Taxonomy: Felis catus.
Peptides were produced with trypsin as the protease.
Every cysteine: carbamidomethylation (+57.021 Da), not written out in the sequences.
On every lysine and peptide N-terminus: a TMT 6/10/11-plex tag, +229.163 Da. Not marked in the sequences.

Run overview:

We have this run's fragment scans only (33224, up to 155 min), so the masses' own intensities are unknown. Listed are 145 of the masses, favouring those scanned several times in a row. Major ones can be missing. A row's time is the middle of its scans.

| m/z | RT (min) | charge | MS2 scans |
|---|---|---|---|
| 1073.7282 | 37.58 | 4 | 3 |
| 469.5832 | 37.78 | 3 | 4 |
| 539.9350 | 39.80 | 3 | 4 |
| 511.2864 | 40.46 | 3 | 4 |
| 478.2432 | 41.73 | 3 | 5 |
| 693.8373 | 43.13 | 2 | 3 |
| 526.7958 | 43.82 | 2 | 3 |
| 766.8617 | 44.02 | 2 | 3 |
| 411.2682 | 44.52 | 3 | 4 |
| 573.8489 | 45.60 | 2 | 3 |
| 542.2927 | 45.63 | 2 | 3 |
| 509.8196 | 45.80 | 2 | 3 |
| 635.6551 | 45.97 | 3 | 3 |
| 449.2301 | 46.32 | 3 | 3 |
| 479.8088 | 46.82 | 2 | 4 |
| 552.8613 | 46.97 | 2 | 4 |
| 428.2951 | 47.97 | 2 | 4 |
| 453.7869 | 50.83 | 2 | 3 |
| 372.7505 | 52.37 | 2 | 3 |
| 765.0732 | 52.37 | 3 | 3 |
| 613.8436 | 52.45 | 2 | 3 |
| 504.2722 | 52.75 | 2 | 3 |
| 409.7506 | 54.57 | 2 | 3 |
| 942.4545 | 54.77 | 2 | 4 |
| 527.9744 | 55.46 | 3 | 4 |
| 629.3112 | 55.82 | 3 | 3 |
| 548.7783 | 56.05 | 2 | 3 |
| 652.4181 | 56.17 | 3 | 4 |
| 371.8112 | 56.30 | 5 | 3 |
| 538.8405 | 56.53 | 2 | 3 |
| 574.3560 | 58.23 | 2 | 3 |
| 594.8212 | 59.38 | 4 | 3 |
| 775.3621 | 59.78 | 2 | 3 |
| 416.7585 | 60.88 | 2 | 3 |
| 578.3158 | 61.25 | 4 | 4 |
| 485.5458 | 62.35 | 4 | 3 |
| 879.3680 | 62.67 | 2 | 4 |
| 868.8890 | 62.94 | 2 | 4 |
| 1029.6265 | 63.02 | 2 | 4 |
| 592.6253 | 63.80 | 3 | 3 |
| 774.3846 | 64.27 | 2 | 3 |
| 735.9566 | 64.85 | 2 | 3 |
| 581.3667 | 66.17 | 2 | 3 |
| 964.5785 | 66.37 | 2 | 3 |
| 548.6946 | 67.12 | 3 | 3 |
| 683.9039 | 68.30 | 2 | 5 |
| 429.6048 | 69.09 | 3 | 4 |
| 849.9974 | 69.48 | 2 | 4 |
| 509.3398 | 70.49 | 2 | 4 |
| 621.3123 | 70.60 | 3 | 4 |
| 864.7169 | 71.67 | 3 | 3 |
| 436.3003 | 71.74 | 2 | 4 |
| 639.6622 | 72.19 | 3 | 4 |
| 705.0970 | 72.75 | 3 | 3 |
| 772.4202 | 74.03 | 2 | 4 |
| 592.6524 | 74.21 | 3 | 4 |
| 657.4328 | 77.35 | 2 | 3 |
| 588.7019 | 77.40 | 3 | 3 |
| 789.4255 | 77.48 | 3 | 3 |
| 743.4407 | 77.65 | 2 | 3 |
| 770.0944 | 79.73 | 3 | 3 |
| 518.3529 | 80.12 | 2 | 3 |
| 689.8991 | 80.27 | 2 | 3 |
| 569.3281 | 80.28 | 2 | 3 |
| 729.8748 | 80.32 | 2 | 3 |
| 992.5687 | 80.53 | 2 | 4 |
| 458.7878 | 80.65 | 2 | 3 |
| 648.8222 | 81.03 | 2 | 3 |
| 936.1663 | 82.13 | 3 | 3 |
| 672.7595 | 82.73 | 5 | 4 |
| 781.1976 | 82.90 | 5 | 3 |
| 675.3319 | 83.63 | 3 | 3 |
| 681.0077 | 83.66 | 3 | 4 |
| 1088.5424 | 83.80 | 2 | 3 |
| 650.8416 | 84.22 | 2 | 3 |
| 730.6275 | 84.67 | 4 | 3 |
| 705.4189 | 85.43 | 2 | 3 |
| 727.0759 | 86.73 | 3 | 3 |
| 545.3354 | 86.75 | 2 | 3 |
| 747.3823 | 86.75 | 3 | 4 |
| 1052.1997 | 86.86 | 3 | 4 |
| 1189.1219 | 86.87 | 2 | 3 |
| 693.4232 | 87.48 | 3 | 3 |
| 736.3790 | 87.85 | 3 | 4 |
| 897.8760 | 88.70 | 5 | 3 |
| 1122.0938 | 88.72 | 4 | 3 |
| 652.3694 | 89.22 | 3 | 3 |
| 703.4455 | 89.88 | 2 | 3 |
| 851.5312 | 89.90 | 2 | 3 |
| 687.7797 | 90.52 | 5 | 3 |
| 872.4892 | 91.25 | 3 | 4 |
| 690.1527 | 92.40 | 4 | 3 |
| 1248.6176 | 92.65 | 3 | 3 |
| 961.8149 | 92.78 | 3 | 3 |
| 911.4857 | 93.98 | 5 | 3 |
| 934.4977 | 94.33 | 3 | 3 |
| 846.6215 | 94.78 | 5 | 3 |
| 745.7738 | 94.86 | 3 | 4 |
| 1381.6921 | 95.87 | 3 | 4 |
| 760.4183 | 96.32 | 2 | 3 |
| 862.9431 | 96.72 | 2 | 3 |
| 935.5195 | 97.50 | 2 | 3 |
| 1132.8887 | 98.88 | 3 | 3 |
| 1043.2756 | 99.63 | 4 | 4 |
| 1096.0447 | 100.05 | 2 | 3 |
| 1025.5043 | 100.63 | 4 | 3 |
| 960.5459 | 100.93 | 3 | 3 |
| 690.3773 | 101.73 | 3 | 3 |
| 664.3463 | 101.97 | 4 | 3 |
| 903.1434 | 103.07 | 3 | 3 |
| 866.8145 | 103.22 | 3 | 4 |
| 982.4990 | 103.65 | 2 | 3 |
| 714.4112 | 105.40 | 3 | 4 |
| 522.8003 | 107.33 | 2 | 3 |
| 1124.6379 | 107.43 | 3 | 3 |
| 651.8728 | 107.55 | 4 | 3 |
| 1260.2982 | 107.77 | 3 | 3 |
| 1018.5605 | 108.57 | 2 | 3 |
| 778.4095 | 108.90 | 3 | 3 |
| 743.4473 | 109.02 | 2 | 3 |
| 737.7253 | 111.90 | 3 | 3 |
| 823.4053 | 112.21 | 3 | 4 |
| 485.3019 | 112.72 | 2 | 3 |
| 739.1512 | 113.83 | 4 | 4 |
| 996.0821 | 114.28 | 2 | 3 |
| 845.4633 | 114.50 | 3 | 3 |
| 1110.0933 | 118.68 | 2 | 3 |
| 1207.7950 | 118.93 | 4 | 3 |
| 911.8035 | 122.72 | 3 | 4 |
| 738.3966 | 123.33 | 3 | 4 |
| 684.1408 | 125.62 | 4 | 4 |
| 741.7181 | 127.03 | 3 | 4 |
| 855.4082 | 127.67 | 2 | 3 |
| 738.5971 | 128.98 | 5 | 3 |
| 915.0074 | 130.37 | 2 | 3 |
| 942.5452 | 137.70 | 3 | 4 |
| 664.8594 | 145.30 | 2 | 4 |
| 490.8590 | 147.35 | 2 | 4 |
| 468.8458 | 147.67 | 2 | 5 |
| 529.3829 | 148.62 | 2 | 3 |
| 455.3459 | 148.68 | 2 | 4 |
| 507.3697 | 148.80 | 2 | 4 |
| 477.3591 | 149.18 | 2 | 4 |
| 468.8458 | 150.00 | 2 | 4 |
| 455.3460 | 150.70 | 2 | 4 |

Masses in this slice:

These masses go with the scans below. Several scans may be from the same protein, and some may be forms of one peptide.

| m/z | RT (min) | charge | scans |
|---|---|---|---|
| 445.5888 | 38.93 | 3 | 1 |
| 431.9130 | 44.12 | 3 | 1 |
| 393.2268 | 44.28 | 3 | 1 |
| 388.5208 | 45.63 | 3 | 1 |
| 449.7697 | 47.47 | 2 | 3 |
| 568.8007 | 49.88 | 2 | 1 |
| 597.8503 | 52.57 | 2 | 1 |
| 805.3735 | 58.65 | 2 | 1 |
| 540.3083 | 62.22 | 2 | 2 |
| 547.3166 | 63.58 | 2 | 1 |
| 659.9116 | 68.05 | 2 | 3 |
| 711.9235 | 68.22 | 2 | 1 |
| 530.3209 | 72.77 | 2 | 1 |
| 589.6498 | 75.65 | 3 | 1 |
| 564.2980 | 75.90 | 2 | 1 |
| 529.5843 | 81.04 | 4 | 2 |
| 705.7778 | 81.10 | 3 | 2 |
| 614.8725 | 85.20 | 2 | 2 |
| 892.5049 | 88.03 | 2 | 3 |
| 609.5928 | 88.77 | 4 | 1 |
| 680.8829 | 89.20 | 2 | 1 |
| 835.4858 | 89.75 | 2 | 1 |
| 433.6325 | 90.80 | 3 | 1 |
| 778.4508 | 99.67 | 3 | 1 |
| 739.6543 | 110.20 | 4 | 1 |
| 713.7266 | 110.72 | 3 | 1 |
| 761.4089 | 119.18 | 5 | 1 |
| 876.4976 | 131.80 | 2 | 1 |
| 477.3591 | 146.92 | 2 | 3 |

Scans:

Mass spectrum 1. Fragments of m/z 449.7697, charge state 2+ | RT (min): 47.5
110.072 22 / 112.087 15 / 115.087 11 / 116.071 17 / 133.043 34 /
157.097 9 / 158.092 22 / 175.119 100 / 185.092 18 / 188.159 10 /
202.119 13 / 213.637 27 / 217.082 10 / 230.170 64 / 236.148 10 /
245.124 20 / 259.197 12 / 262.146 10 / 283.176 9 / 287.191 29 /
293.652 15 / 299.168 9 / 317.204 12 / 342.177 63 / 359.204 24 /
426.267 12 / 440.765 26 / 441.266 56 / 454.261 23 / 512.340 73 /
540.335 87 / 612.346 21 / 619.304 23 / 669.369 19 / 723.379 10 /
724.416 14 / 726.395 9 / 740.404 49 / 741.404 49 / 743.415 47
Marked peaks: y1 +R 175.119; y3 +PS 359.204; y6 +PGV 612.346; b1 +G 287.191; b3 +PG 441.266; b4 +V 540.335; b6 +PS 724.416; y1-NH3 158.092; y2-NH3 245.124; y3-NH3 342.177; a1 259.197; a4 512.340; precursor-H2O++ 440.765; internal GV 157.097; internal PS 185.092; immonium R-NH3 112.087; intact tag 230.170
Assignment: GPGVPSR, 95%

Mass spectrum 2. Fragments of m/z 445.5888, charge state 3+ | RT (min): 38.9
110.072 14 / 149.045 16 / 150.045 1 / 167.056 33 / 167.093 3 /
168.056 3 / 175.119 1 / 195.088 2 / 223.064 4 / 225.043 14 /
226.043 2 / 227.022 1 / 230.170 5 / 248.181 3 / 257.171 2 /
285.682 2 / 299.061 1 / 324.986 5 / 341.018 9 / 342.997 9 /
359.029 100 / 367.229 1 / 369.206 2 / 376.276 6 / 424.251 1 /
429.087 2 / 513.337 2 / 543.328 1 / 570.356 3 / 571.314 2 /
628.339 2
Marked peaks: y1 +K 376.276; y2 +H 513.337; y2++ 257.171; y3 +G 570.356; y3++ 285.682; b1 +H 367.229; b2 +G 424.251; b3 +F 571.314; b4 +G 628.339; a3 543.328; immonium H 110.072; intact tag 230.170
Assignment: HGFGHGHK, 90%

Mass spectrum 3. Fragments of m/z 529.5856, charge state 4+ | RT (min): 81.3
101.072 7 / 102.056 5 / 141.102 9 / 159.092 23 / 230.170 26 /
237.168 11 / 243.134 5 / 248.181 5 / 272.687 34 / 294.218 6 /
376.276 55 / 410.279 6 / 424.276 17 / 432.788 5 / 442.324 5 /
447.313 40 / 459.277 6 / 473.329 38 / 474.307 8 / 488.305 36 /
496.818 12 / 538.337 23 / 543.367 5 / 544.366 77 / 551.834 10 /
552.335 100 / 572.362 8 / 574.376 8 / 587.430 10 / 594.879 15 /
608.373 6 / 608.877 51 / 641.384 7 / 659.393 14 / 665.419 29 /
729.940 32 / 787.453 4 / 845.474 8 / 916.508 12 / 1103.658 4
Marked peaks: y1 +K 376.276; y2 +P 473.329; y2++ 237.168; y3 +A 544.366; y3++ 272.687; b2 +VI 442.324; intact tag 230.170
Assignment: VILYTITLTNPLAPK, 90%
Further peaks fit a co-eluting peptide: QTLSWAVTPK (3+, m/z 530.32): b2 459.277; b3 572.362; y3 574.376; b4 659.393; b5 845.474; b6 916.508

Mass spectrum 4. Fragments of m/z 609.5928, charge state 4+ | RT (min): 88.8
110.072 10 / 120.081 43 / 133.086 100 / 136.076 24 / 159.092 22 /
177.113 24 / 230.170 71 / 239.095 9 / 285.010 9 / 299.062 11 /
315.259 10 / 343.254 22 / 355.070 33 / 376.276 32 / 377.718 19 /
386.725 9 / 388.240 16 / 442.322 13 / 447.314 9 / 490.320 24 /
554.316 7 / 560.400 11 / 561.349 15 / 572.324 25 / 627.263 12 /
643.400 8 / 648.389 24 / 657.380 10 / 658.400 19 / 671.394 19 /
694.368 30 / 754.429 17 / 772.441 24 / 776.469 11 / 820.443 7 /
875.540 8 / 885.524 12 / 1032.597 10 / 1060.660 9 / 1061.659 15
Marked peaks: y1 +K 376.276; y3 +AL 560.400; b2 +SA 388.240; b4 +SP 572.324; b4-H2O 554.316; immonium H 110.072; immonium F 120.081; immonium Y 136.076; intact tag 230.170
Assignment: SASPHRNAYRTEFQALK selected as M+1, 60%; WLPSSSPVTGYRVTTTPK, 10%; something unlisted, 30%

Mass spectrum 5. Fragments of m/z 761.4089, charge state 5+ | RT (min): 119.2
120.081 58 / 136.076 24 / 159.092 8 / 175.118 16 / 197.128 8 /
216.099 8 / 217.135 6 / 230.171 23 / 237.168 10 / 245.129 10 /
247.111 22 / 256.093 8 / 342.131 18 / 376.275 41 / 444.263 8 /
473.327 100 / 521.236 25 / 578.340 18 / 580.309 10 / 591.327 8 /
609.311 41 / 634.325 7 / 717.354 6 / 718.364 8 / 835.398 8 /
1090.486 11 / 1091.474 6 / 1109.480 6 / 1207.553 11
Marked peaks: y1 +K 376.275; y2 +P 473.327; y2++ 237.168; b3 +YSE 609.311; b5 +PE 835.398; b9 1207.553; b8-H2O 1090.486; internal VP 197.128; internal SQ 216.099; internal PF-CO 217.135; internal PF 245.129; internal PED 342.131; internal PFFE 521.236; internal PFFEI 634.325; immonium F 120.081; immonium Y 136.076; intact tag 230.171
Assignment: YSEPEDASVPFFEITIPASQLTVSQFTLPK selected as M+3, 50%; something unlisted, 50%

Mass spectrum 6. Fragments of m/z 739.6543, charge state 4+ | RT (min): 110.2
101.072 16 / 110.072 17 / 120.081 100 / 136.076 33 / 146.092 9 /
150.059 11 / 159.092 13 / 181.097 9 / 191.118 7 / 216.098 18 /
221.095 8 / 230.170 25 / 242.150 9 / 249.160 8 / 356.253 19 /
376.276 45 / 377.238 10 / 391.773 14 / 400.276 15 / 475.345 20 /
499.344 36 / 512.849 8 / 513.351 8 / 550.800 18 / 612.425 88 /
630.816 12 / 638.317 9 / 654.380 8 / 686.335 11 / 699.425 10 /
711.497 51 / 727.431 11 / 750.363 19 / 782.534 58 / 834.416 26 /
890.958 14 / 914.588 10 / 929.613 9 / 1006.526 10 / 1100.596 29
Marked peaks: no ion series assigned
Assignment: unassigned

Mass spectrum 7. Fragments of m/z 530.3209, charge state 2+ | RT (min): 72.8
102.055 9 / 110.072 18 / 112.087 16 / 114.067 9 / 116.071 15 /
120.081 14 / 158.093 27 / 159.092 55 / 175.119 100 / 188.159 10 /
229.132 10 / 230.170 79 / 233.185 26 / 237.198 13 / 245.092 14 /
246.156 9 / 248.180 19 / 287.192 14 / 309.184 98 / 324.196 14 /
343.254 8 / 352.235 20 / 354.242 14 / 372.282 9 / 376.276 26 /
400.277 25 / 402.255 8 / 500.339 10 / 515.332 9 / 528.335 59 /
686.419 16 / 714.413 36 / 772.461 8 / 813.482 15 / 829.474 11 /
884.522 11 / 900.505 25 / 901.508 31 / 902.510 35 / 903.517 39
Marked peaks: y1 +R 175.119; y2 +A 246.156; b1 +G 287.192; b2 +L 400.277; b3 +Q 528.335; b4 +W 714.413; b5 +V 813.482; b6 +A 884.522; y1-NH3 158.093; y2-NH3 229.132; a2 372.282; a3 500.339; a4 686.419; immonium R-NH3 112.087; immonium W 159.092; intact tag 230.170
Assignment: GLQWVAR selected as M+1, 99%

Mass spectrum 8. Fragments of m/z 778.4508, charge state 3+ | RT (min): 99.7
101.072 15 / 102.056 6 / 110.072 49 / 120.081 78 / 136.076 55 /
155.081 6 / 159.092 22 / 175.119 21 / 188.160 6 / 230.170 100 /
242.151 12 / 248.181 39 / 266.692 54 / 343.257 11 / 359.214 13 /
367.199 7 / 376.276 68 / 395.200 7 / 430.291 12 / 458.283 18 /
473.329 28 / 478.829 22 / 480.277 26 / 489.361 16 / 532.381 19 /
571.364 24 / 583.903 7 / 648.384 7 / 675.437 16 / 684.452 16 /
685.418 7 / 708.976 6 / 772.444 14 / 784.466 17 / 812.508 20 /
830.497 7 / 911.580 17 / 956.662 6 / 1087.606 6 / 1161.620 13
Marked peaks: y1 +R 175.119; y2 +K 532.381; y2++ 266.692; y7++ 480.277; y9 +SD 1161.620; b1 +E 359.214; b2 +V 458.283; b3 +L 571.364; b4 +L 684.452; b5 +Q 812.508; b6 +V 911.580; a2 430.291; precursor-NH3+++ 772.444; internal PG 155.081; internal LQ 242.151; immonium Q 101.072; immonium E 102.056; immonium F 120.081; intact tag 230.170
Assignment: EVLLQVFLSDASPGDKR selected as M+1, 99%

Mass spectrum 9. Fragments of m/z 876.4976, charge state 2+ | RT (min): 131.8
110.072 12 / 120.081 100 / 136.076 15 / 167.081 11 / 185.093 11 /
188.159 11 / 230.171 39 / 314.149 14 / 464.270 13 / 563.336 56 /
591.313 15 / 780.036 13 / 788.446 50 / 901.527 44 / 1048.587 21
Marked peaks: y6 591.313; b2 +FS 464.270; b3 +V 563.336; b6 +PAG 788.446; b7 +I 901.527; b8 +F 1048.587; internal PS-H2O 167.081; internal PS 185.093; immonium F 120.081; intact tag 230.171
Assignment: FSVPAGIFIPSFGAL, 90%

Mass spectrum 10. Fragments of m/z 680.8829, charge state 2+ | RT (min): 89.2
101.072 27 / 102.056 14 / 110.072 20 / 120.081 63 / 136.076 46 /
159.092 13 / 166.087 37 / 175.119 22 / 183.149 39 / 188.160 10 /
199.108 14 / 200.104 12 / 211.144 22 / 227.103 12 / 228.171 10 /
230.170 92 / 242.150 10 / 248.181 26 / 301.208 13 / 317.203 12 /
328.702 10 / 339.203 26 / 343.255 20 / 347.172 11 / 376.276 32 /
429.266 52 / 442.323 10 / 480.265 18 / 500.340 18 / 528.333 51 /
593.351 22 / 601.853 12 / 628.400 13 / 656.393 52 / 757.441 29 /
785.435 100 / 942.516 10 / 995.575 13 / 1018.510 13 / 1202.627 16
Marked peaks: y1 +R 175.119; y8 1018.510; b1 +L 343.255; b2 +V 442.323; b3 +W 628.400; b4 +E 757.441; b6 +NA 942.516; immonium E 102.056; immonium W 159.092; intact tag 230.170
Assignment: LVWENAMIR, 90%

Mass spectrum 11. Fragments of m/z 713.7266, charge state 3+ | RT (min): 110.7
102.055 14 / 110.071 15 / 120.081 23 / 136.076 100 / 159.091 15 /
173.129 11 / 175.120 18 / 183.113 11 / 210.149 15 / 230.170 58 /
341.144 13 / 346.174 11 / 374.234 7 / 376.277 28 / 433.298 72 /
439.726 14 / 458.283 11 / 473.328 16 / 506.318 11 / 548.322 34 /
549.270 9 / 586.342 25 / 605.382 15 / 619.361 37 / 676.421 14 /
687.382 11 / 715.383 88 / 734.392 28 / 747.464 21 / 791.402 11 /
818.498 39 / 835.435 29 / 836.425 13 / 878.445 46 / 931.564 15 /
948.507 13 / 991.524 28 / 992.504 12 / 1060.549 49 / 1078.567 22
Marked peaks: y1 +K 376.277; y2 +G 433.298; y3 +D 548.322; y4 +A 619.361; y5 +D 734.392; y6 +T 835.435; y7 +L 948.507; b2 +DI 458.283; b3 +Q 586.342; b4 +E 715.383; b5 +Y 878.445; b6 +L 991.524; b7 +S 1078.567; b7-H2O 1060.549; immonium E 102.055; immonium Y 136.076; intact tag 230.170
Assignment: DIQEYLSILTDADGK, 99%

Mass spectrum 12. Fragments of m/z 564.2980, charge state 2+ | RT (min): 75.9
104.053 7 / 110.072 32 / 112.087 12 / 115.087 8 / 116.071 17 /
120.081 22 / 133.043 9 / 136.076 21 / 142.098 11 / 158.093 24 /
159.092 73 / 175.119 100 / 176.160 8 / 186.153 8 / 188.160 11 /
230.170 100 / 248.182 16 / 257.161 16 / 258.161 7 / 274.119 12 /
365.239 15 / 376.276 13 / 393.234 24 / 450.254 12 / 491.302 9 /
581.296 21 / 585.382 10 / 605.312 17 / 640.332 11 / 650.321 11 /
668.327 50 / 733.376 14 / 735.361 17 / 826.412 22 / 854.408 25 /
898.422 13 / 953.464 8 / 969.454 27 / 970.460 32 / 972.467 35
Marked peaks: y1 +R 175.119; y6 735.361; b1 +Y 393.234; b2 +G 450.254; b3 +M 581.296; b4 +S 668.327; b5 +W 854.408; y1-NH3 158.093; y2-NH3 257.161; b4-H2O 650.321; a1 365.239; a4 640.332; a5 826.412; internal SW 274.119; immonium M 104.053; immonium R-NH3 112.087; immonium Y 136.076; immonium W 159.092; intact tag 230.170
Assignment: YGMSWVR, 99%

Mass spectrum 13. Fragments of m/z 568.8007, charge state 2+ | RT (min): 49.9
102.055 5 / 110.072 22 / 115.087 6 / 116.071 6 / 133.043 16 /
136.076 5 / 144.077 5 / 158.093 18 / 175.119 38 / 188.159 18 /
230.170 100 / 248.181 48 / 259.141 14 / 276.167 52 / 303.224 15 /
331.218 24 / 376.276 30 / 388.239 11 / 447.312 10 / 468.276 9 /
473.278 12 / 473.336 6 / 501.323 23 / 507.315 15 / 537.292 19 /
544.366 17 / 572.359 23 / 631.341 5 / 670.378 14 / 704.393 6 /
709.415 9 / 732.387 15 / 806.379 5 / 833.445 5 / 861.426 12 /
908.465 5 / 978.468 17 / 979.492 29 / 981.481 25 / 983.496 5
Marked peaks: y1 +R 175.119; y2 +T 276.167; y7 806.379; b1 +T 331.218; b2 +G 388.239; b3 +I 501.323; b4 +A 572.359; b5 +C 732.387; b6 +E 861.426; y1-NH3 158.093; y2-NH3 259.141; a1 303.224; a3 473.336; a4 544.366; a5 704.393; immonium E 102.055; immonium C(cam) 133.043; intact tag 230.170
Assignment: TGIACETR, 99%

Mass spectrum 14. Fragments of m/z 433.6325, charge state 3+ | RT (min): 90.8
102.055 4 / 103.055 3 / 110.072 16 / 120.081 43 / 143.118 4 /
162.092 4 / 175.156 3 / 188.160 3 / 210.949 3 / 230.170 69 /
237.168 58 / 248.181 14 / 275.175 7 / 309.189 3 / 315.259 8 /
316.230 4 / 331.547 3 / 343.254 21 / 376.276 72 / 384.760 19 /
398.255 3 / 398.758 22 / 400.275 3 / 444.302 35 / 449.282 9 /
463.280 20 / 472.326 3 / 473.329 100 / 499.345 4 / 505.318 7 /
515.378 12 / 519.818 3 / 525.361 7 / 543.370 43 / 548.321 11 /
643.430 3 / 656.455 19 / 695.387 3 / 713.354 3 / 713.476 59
Marked peaks: y1 +K 376.276; y2 +P 473.329; y2++ 237.168; y4 +GL 643.430; b1 +L 343.254; b2 +T 444.302; b3 +V 543.370; b4 +L 656.455; b5 +G 713.476; b3-H2O 525.361; a1 315.259; a3 515.378; intact tag 230.170
Assignment: LTVLGLPK, 99%

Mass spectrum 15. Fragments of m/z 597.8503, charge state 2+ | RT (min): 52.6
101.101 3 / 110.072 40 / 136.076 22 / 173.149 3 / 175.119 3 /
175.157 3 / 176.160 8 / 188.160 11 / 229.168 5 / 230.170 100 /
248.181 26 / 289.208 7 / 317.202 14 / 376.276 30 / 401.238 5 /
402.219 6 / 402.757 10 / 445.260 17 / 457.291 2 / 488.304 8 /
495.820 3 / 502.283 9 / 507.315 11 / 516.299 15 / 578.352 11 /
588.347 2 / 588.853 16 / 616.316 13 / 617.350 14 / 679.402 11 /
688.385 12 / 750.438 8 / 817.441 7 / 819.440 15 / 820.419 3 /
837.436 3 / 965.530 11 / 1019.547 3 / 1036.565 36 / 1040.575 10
Marked peaks: y1 +K 376.276; y2 +M 507.315; y3 +A 578.352; y4 +T 679.402; y5 +A 750.438; b1 +S 317.202; b2 +Q 445.260; b3 +A 516.299; b4 +T 617.350; b5 +A 688.385; a1 289.208; a3 488.304; precursor-H2O++ 588.853; intact tag 230.170
Assignment: SQATAMK, 99%

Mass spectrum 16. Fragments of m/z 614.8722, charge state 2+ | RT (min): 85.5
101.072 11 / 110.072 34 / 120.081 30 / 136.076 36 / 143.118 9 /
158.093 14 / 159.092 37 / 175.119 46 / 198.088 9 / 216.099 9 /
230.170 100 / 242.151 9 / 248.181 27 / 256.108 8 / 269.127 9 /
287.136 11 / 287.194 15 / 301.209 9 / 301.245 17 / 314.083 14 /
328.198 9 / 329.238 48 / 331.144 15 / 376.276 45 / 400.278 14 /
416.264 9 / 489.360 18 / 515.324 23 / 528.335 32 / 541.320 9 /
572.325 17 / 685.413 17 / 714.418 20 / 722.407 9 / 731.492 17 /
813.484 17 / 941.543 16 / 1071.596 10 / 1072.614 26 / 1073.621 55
Marked peaks: y4 416.264; b1 +G 287.194; b2 +L 400.278; b3 +Q 528.335; b4 +W 714.418; b5 +V 813.484; y3-NH3 328.198; immonium Q 101.072; immonium W 159.092; intact tag 230.170
Assignment: GLQWVARIG, 99%

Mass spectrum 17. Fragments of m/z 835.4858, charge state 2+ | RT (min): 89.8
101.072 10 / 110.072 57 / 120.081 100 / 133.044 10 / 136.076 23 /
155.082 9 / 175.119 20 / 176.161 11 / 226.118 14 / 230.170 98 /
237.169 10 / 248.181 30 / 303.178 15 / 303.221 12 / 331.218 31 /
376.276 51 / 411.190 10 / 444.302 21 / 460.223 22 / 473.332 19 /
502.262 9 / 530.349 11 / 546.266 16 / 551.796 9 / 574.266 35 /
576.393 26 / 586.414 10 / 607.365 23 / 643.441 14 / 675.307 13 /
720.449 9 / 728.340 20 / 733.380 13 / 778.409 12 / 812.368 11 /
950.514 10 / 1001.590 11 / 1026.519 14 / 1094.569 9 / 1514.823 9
Marked peaks: y1 +K 376.276; y3 +SL 576.393; y6 +QMD 950.514; b1 +T 331.218; b2 +L 444.302; b3 +Y 607.365; b4 +L 720.449; b7 +QMD 1094.569; a1 303.221; immonium Q 101.072; immonium Y 136.076; intact tag 230.170
Assignment: TLYLQMDSLK, 99%

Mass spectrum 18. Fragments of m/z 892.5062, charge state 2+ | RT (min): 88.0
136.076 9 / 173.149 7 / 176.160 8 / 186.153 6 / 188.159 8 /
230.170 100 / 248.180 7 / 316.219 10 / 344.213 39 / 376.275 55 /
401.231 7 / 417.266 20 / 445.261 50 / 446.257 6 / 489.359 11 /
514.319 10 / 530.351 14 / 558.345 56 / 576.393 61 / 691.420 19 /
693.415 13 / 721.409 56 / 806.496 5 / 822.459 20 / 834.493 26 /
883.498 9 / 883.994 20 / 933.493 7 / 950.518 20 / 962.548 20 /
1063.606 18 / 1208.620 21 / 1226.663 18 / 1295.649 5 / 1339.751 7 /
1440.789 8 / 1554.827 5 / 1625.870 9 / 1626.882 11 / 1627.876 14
Compared with scan 17, this peptide measures about 114.04 Da heavier. The peaks in common include scan 17's y1, y3 and y6. Shifted by that mass: that scan's b1 to 445.261 (b2 here), b2 to 558.345 (b3 here), b3 to 721.409 (b4 here), b4 to 834.493 (b5 here), b7 to 1208.620 (b8 here).
Marked peaks: y1 +K 376.275; y2 +L 489.359; y3 +S 576.393; y4 +D 691.420; y5 +M 822.459; y6 +Q 950.518; y7 +L 1063.606; y8 +Y 1226.663; y9 +L 1339.751; y10 +T 1440.789; b1 +N 344.213; b2 +T 445.261; b3 +L 558.345; b4 +Y 721.409; b5 +L 834.493; b6 +Q 962.548; b8 +MD 1208.620; b9 +S 1295.649; y6-NH3 933.493; a1 316.219; a2 417.266; a3 530.351; a4 693.415; a5 806.496; precursor-H2O++ 883.498; precursor-NH3++ 883.994; immonium Y 136.076; intact tag 230.170
Assignment: NTLYLQMDSLK, 99%

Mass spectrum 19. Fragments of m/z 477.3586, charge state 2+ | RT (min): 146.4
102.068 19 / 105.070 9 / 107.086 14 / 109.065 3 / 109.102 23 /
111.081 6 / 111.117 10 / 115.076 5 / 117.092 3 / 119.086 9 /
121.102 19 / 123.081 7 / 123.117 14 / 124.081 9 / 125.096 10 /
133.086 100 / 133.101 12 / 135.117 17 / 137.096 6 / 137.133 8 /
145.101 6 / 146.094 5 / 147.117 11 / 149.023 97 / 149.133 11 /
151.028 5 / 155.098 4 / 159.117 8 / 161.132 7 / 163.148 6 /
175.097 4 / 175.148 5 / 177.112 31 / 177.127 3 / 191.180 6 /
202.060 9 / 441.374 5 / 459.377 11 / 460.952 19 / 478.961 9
Marked peaks: no ion series assigned
Assignment: none found

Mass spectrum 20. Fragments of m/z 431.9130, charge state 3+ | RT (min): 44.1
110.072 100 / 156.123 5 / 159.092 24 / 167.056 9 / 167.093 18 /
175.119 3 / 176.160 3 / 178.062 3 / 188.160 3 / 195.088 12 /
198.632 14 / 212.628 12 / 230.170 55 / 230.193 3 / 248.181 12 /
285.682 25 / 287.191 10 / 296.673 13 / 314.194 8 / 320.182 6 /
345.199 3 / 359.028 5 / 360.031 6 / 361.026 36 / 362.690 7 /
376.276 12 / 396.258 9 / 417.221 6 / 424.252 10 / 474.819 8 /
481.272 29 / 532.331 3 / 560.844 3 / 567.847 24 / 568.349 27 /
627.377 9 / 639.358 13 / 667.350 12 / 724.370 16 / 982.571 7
Marked peaks: y1 +K 376.276; y3++ +HG 285.682; y4 +G 627.377; y4++ 314.194; b1 +G 287.191; b2 +H 424.252; b2++ 212.628; b3 +G 481.272; b4 +W 667.350; b5 +G 724.370; b5++ 362.690; a2 396.258; a4 639.358; internal HG-CO 167.093; internal HG 195.088; immonium H 110.072; immonium W 159.092; intact tag 230.170
Assignment: GHGWGHGK, 99%

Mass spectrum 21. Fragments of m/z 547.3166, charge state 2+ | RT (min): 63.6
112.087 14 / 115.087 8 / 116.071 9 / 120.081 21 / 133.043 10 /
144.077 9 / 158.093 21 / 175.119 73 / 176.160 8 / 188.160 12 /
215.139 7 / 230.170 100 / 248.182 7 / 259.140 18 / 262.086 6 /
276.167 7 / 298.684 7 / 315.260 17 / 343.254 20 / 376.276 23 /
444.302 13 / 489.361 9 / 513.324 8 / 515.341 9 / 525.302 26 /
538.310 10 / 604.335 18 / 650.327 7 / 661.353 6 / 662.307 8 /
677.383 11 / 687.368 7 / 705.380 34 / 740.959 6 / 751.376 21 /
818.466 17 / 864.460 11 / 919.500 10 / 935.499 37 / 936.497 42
Marked peaks: no ion series assigned
Assignment: unassigned

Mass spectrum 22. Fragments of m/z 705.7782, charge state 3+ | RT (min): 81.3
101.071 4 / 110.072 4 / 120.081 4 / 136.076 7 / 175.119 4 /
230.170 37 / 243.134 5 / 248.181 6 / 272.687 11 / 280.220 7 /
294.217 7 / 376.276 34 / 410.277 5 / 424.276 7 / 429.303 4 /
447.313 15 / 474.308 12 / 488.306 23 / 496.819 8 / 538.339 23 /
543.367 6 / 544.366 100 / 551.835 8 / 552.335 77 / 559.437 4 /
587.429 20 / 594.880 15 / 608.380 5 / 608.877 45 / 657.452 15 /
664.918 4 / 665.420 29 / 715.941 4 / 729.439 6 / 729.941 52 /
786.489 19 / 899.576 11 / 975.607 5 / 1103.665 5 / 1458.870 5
Marked peaks: y1 +K 376.276; y2 +A 447.313; y3 +P 544.366; y3++ 272.687; y4 +L 657.452; b11 1458.870; y2-H2O 429.303; immonium Y 136.076; intact tag 230.170
Assignment: VILYTITLTNPLPAK, 40%; VILYTITLTNPLAPK, 35%; something unlisted, 25%

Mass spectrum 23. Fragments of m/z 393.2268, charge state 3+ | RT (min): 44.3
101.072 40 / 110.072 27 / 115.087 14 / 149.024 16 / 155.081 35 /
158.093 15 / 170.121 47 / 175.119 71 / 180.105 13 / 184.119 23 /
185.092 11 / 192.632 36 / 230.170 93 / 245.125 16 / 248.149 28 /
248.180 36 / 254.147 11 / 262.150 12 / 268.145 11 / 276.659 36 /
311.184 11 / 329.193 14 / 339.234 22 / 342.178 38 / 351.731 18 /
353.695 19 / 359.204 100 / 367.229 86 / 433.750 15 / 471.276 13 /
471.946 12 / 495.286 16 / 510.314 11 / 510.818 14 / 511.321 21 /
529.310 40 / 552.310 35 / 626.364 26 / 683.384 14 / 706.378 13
Marked peaks: y1 +R 175.119; y2 +S 262.150; y3 +P 359.204; y3++ 180.105; y5 +GI 529.310; y6 +P 626.364; y7 +G 683.384; b1 +H 367.229; b1++ 184.119; b2 +Q 495.286; b2++ 248.149; b3 +G 552.310; b3++ 276.659; b5 +PG 706.378; b5++ 353.695; y1-NH3 158.093; y2-NH3 245.125; y3-NH3 342.178; b3-NH3++ 268.145; a1 339.234; internal GP 155.081; internal PS 185.092; immonium Q 101.072; immonium H 110.072; intact tag 230.170
Assignment: HQGPGIPSR, 99%

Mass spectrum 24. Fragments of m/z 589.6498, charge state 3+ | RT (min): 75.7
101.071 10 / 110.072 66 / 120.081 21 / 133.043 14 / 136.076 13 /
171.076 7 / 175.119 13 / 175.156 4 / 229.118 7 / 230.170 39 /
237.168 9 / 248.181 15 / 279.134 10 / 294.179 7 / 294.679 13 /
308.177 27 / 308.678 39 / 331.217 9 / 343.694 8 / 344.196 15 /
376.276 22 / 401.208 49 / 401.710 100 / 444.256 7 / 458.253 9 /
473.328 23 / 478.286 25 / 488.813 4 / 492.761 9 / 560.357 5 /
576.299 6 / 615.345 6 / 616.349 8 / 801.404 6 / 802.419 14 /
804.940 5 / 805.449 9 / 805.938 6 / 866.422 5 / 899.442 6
Marked peaks: no ion series assigned
Assignment: unassigned

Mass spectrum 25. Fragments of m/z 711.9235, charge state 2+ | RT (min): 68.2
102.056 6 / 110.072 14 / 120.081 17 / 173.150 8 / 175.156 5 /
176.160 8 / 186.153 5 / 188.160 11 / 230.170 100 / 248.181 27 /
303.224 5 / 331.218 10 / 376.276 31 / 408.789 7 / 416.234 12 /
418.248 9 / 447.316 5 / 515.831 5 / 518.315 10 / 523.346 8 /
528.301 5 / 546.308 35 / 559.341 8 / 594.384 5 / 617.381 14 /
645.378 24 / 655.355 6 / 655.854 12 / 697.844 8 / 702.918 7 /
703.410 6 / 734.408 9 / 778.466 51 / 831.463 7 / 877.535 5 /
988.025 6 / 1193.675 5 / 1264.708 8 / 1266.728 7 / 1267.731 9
Marked peaks: y1 +K 376.276; y2 +F 523.346; y3 +A 594.384; y5 +PS 778.466; y6 +V 877.535; b1 +T 331.218; b2 +S 418.248; b3 +Q 546.308; b4 +V 645.378; b3-H2O 528.301; a1 303.224; a3 518.315; a4 617.381; precursor-H2O++ 702.918; precursor-NH3++ 703.410; immonium F 120.081; intact tag 230.170
Assignment: TSQVPSAFK, 99%

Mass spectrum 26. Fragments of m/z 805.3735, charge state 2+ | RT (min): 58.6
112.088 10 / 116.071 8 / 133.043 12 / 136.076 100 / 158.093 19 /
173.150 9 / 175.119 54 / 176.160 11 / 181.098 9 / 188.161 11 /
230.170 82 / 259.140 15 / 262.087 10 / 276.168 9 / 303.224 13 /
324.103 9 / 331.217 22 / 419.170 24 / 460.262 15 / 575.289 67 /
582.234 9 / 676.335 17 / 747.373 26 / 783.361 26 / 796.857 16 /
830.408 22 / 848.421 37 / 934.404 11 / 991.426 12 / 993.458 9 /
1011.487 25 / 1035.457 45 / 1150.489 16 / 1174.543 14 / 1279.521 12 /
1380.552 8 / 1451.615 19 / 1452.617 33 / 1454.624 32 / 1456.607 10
Marked peaks: y1 +R 175.119; y2 +T 276.168; y7 934.404; y8 +T 1035.457; y9 +D 1150.489; y10 +E 1279.521; b1 +T 331.217; b2 +E 460.262; b3 +D 575.289; b4 +T 676.335; b5 +A 747.373; b6 +T 848.421; b7 +Y 1011.487; b8 +Y 1174.543; y1-NH3 158.093; y2-NH3 259.140; y3-NH3 419.170; y4-NH3 582.234; b6-H2O 830.408; b7-H2O 993.458; a1 303.224; precursor-NH3++ 796.857; internal CT 262.087; internal YC 324.103; immonium R-NH3 112.088; immonium C(cam) 133.043; immonium Y 136.076; intact tag 230.170
Assignment: TEDTATYYCTR, 99%

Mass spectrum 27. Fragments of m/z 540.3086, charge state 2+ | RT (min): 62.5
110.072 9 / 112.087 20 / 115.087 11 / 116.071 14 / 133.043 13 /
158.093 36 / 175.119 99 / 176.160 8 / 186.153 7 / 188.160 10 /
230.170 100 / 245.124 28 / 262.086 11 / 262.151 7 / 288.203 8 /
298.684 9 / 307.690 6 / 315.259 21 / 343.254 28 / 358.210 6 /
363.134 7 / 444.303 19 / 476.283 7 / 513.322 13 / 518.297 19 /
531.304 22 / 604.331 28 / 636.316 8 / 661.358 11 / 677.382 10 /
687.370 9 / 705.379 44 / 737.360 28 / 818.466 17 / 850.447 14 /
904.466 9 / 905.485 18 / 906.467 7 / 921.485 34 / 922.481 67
Marked peaks: y1 +R 175.119; y2 +S 262.151; y4 +TL 476.283; y5 +C 636.316; y6 +T 737.360; b1 +L 343.254; b2 +T 444.303; b3 +C 604.331; b4 +T 705.379; b5 +L 818.466; y1-NH3 158.093; y2-NH3 245.124; y3-NH3 358.210; b4-H2O 687.370; a1 315.259; a4 677.382; precursor-H2O++ 531.304; internal TC 262.086; internal TCT 363.134; immonium R-NH3 112.087; immonium C(cam) 133.043; intact tag 230.170
Assignment: LTCTLSR, 99%

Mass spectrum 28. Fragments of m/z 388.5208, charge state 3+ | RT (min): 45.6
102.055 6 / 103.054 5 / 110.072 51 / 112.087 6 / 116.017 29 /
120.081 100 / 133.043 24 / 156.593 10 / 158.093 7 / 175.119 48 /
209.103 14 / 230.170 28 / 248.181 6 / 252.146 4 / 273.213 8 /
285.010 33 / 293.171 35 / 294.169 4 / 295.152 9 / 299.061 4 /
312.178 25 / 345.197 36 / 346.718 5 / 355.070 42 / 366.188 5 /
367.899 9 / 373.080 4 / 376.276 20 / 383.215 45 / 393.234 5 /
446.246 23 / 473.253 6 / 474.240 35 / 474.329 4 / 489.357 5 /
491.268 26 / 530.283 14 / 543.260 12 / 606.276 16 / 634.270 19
Marked peaks: y1 +R 175.119; y2 +H 312.178; y2++ 156.593; y3 +A 383.215; y4 +F 530.283; b1 +D 345.197; b2 +E 474.240; b3 +C 634.270; y1-NH3 158.093; y2-H2O 294.169; y2-NH3 295.152; y3-NH3 366.188; a2 446.246; a3 606.276; internal AH 209.103; immonium E 102.055; immonium H 110.072; immonium R-NH3 112.087; immonium F 120.081; immonium C(cam) 133.043; intact tag 230.170
Assignment: DECFAHR, 99%

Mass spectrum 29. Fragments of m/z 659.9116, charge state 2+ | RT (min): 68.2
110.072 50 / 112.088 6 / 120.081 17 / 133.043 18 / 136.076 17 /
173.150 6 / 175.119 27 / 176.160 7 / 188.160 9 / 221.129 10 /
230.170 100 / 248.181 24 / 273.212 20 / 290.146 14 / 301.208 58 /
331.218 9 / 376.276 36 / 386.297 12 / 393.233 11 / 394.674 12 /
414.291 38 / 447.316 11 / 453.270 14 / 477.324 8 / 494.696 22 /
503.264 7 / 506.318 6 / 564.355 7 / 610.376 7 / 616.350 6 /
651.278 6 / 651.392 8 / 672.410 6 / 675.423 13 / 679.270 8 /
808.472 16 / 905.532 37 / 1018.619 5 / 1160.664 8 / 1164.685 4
Marked peaks: y1 +K 376.276; y2 +A 447.316; y3 +Y 610.376; y5 +PT 808.472; y6 +P 905.532; y6++ 453.270; y7 +L 1018.619; b1 +A 301.208; b2 +L 414.291; a1 273.212; a2 386.297; precursor-NH3++ 651.392; immonium Y 136.076; intact tag 230.170
Assignment: ALPPTYAK, 99%

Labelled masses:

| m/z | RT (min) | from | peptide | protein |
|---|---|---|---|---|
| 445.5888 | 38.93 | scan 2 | HGFGHGHK | KNG1 |
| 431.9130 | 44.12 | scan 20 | GHGWGHGK | KNG1 |
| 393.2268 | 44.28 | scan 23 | HQGPGIPSR | a variant or close relative of Ig lambda variable (A0A291NHA2) |
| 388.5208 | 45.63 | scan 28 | DECFAHR | ECM1 |
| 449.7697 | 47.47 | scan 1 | GPGVPSR | Ig lambda variable (A0A291NHA2) |
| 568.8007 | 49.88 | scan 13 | TGIACETR | Complement component C9 (A0ABI8A5A3) |
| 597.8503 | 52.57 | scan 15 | SQATAMK | APOB |
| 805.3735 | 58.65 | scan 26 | TEDTATYYCTR | IgH variable region (A0A291NGY3) |
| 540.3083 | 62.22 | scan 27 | LTCTLSR | Ig lambda variable (A0A291NHA2) |
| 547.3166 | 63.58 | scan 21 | unknown | - |
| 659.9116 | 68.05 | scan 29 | ALPPTYAK | Complement component C9 (A0ABI8A5A3) |
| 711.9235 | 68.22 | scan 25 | TSQVPSAFK | Complement component C9 (A0ABI8A5A3) |
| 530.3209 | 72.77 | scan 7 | GLQWVAR selected as M+1 | IgH variable region (A0A291NGY3) |
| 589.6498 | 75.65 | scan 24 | unknown | - |
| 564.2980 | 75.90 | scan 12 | YGMSWVR | IgH variable region (A0A291NGY3) |
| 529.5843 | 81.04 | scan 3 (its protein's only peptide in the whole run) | VILYTITLTNPLAPK | GRAMD1B (rests on one peptide) |
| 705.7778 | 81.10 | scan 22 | VILYTITLTNPLPAK (only a guess) | - |
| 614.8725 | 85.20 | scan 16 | GLQWVARIG | IgH variable region (A0A291NGY3) |
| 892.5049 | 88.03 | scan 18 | NTLYLQMDSLK | IgH variable region (A0A291NGY3) |
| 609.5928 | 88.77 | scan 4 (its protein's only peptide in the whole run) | SASPHRNAYRTEFQALK selected as M+1 (uncertain) | PPP1R9A, if the peptide is right (rests on one peptide) |
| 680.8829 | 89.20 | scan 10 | LVWENAMIR | ECM1 |
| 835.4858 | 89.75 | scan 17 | TLYLQMDSLK | IgH variable region (A0A291NGY3) |
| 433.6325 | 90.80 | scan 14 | LTVLGLPK | Ig lambda variable (A0A291NHA2) |
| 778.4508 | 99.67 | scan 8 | EVLLQVFLSDASPGDKR selected as M+1 | APOB |
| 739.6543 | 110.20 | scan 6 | unknown | - |
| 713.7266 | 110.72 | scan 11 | DIQEYLSILTDADGK | APOB |
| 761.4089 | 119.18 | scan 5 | YSEPEDASVPFFEITIPASQLTVSQFTLPK selected as M+3 (uncertain) | APOB, if the peptide is right |
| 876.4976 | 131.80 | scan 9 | FSVPAGIFIPSFGAL | APOB |
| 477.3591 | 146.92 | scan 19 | unknown | - |

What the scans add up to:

- Scans 1, 14, 23 and 27: 4 peptides of Ig lambda variable (A0A291NHA2) or of its close relatives.
- Scans 2 and 20: 2 peptides of Cystatin kininogen-type domain-containing protein (KNG1, A0ABI7ZEX4). These scans cover residues 428-435 and 439-446 of its 644 residues.
- Scans 7, 12, 16, 17, 18 and 26: 6 peptides of IgH variable region (A0A291NGY3). These scans cover residues 51-57, 63-71 and 96-117 of its 167 residues.
- Scans 8, 9, 11 and 15: 4 peptides of Vitellogenin domain-containing protein (APOB, A0ABI7X5H2). These scans cover residues 537-553, 3739-3753, 4323-4337 and 4355-4361 of its 4441 residues. Scan 5 may belong here too.
- Scans 10 and 28: 2 peptides of Extracellular matrix protein 1 (ECM1, A0ABI7ZTE5). These scans cover residues 223-231 and 381-387 of its 528 residues.
- Scans 13, 25 and 29: 3 peptides of Complement component C9 (C9, A0ABI8A5A3). These scans cover residues 330-337, 540-547 and 552-560 of its 562 residues.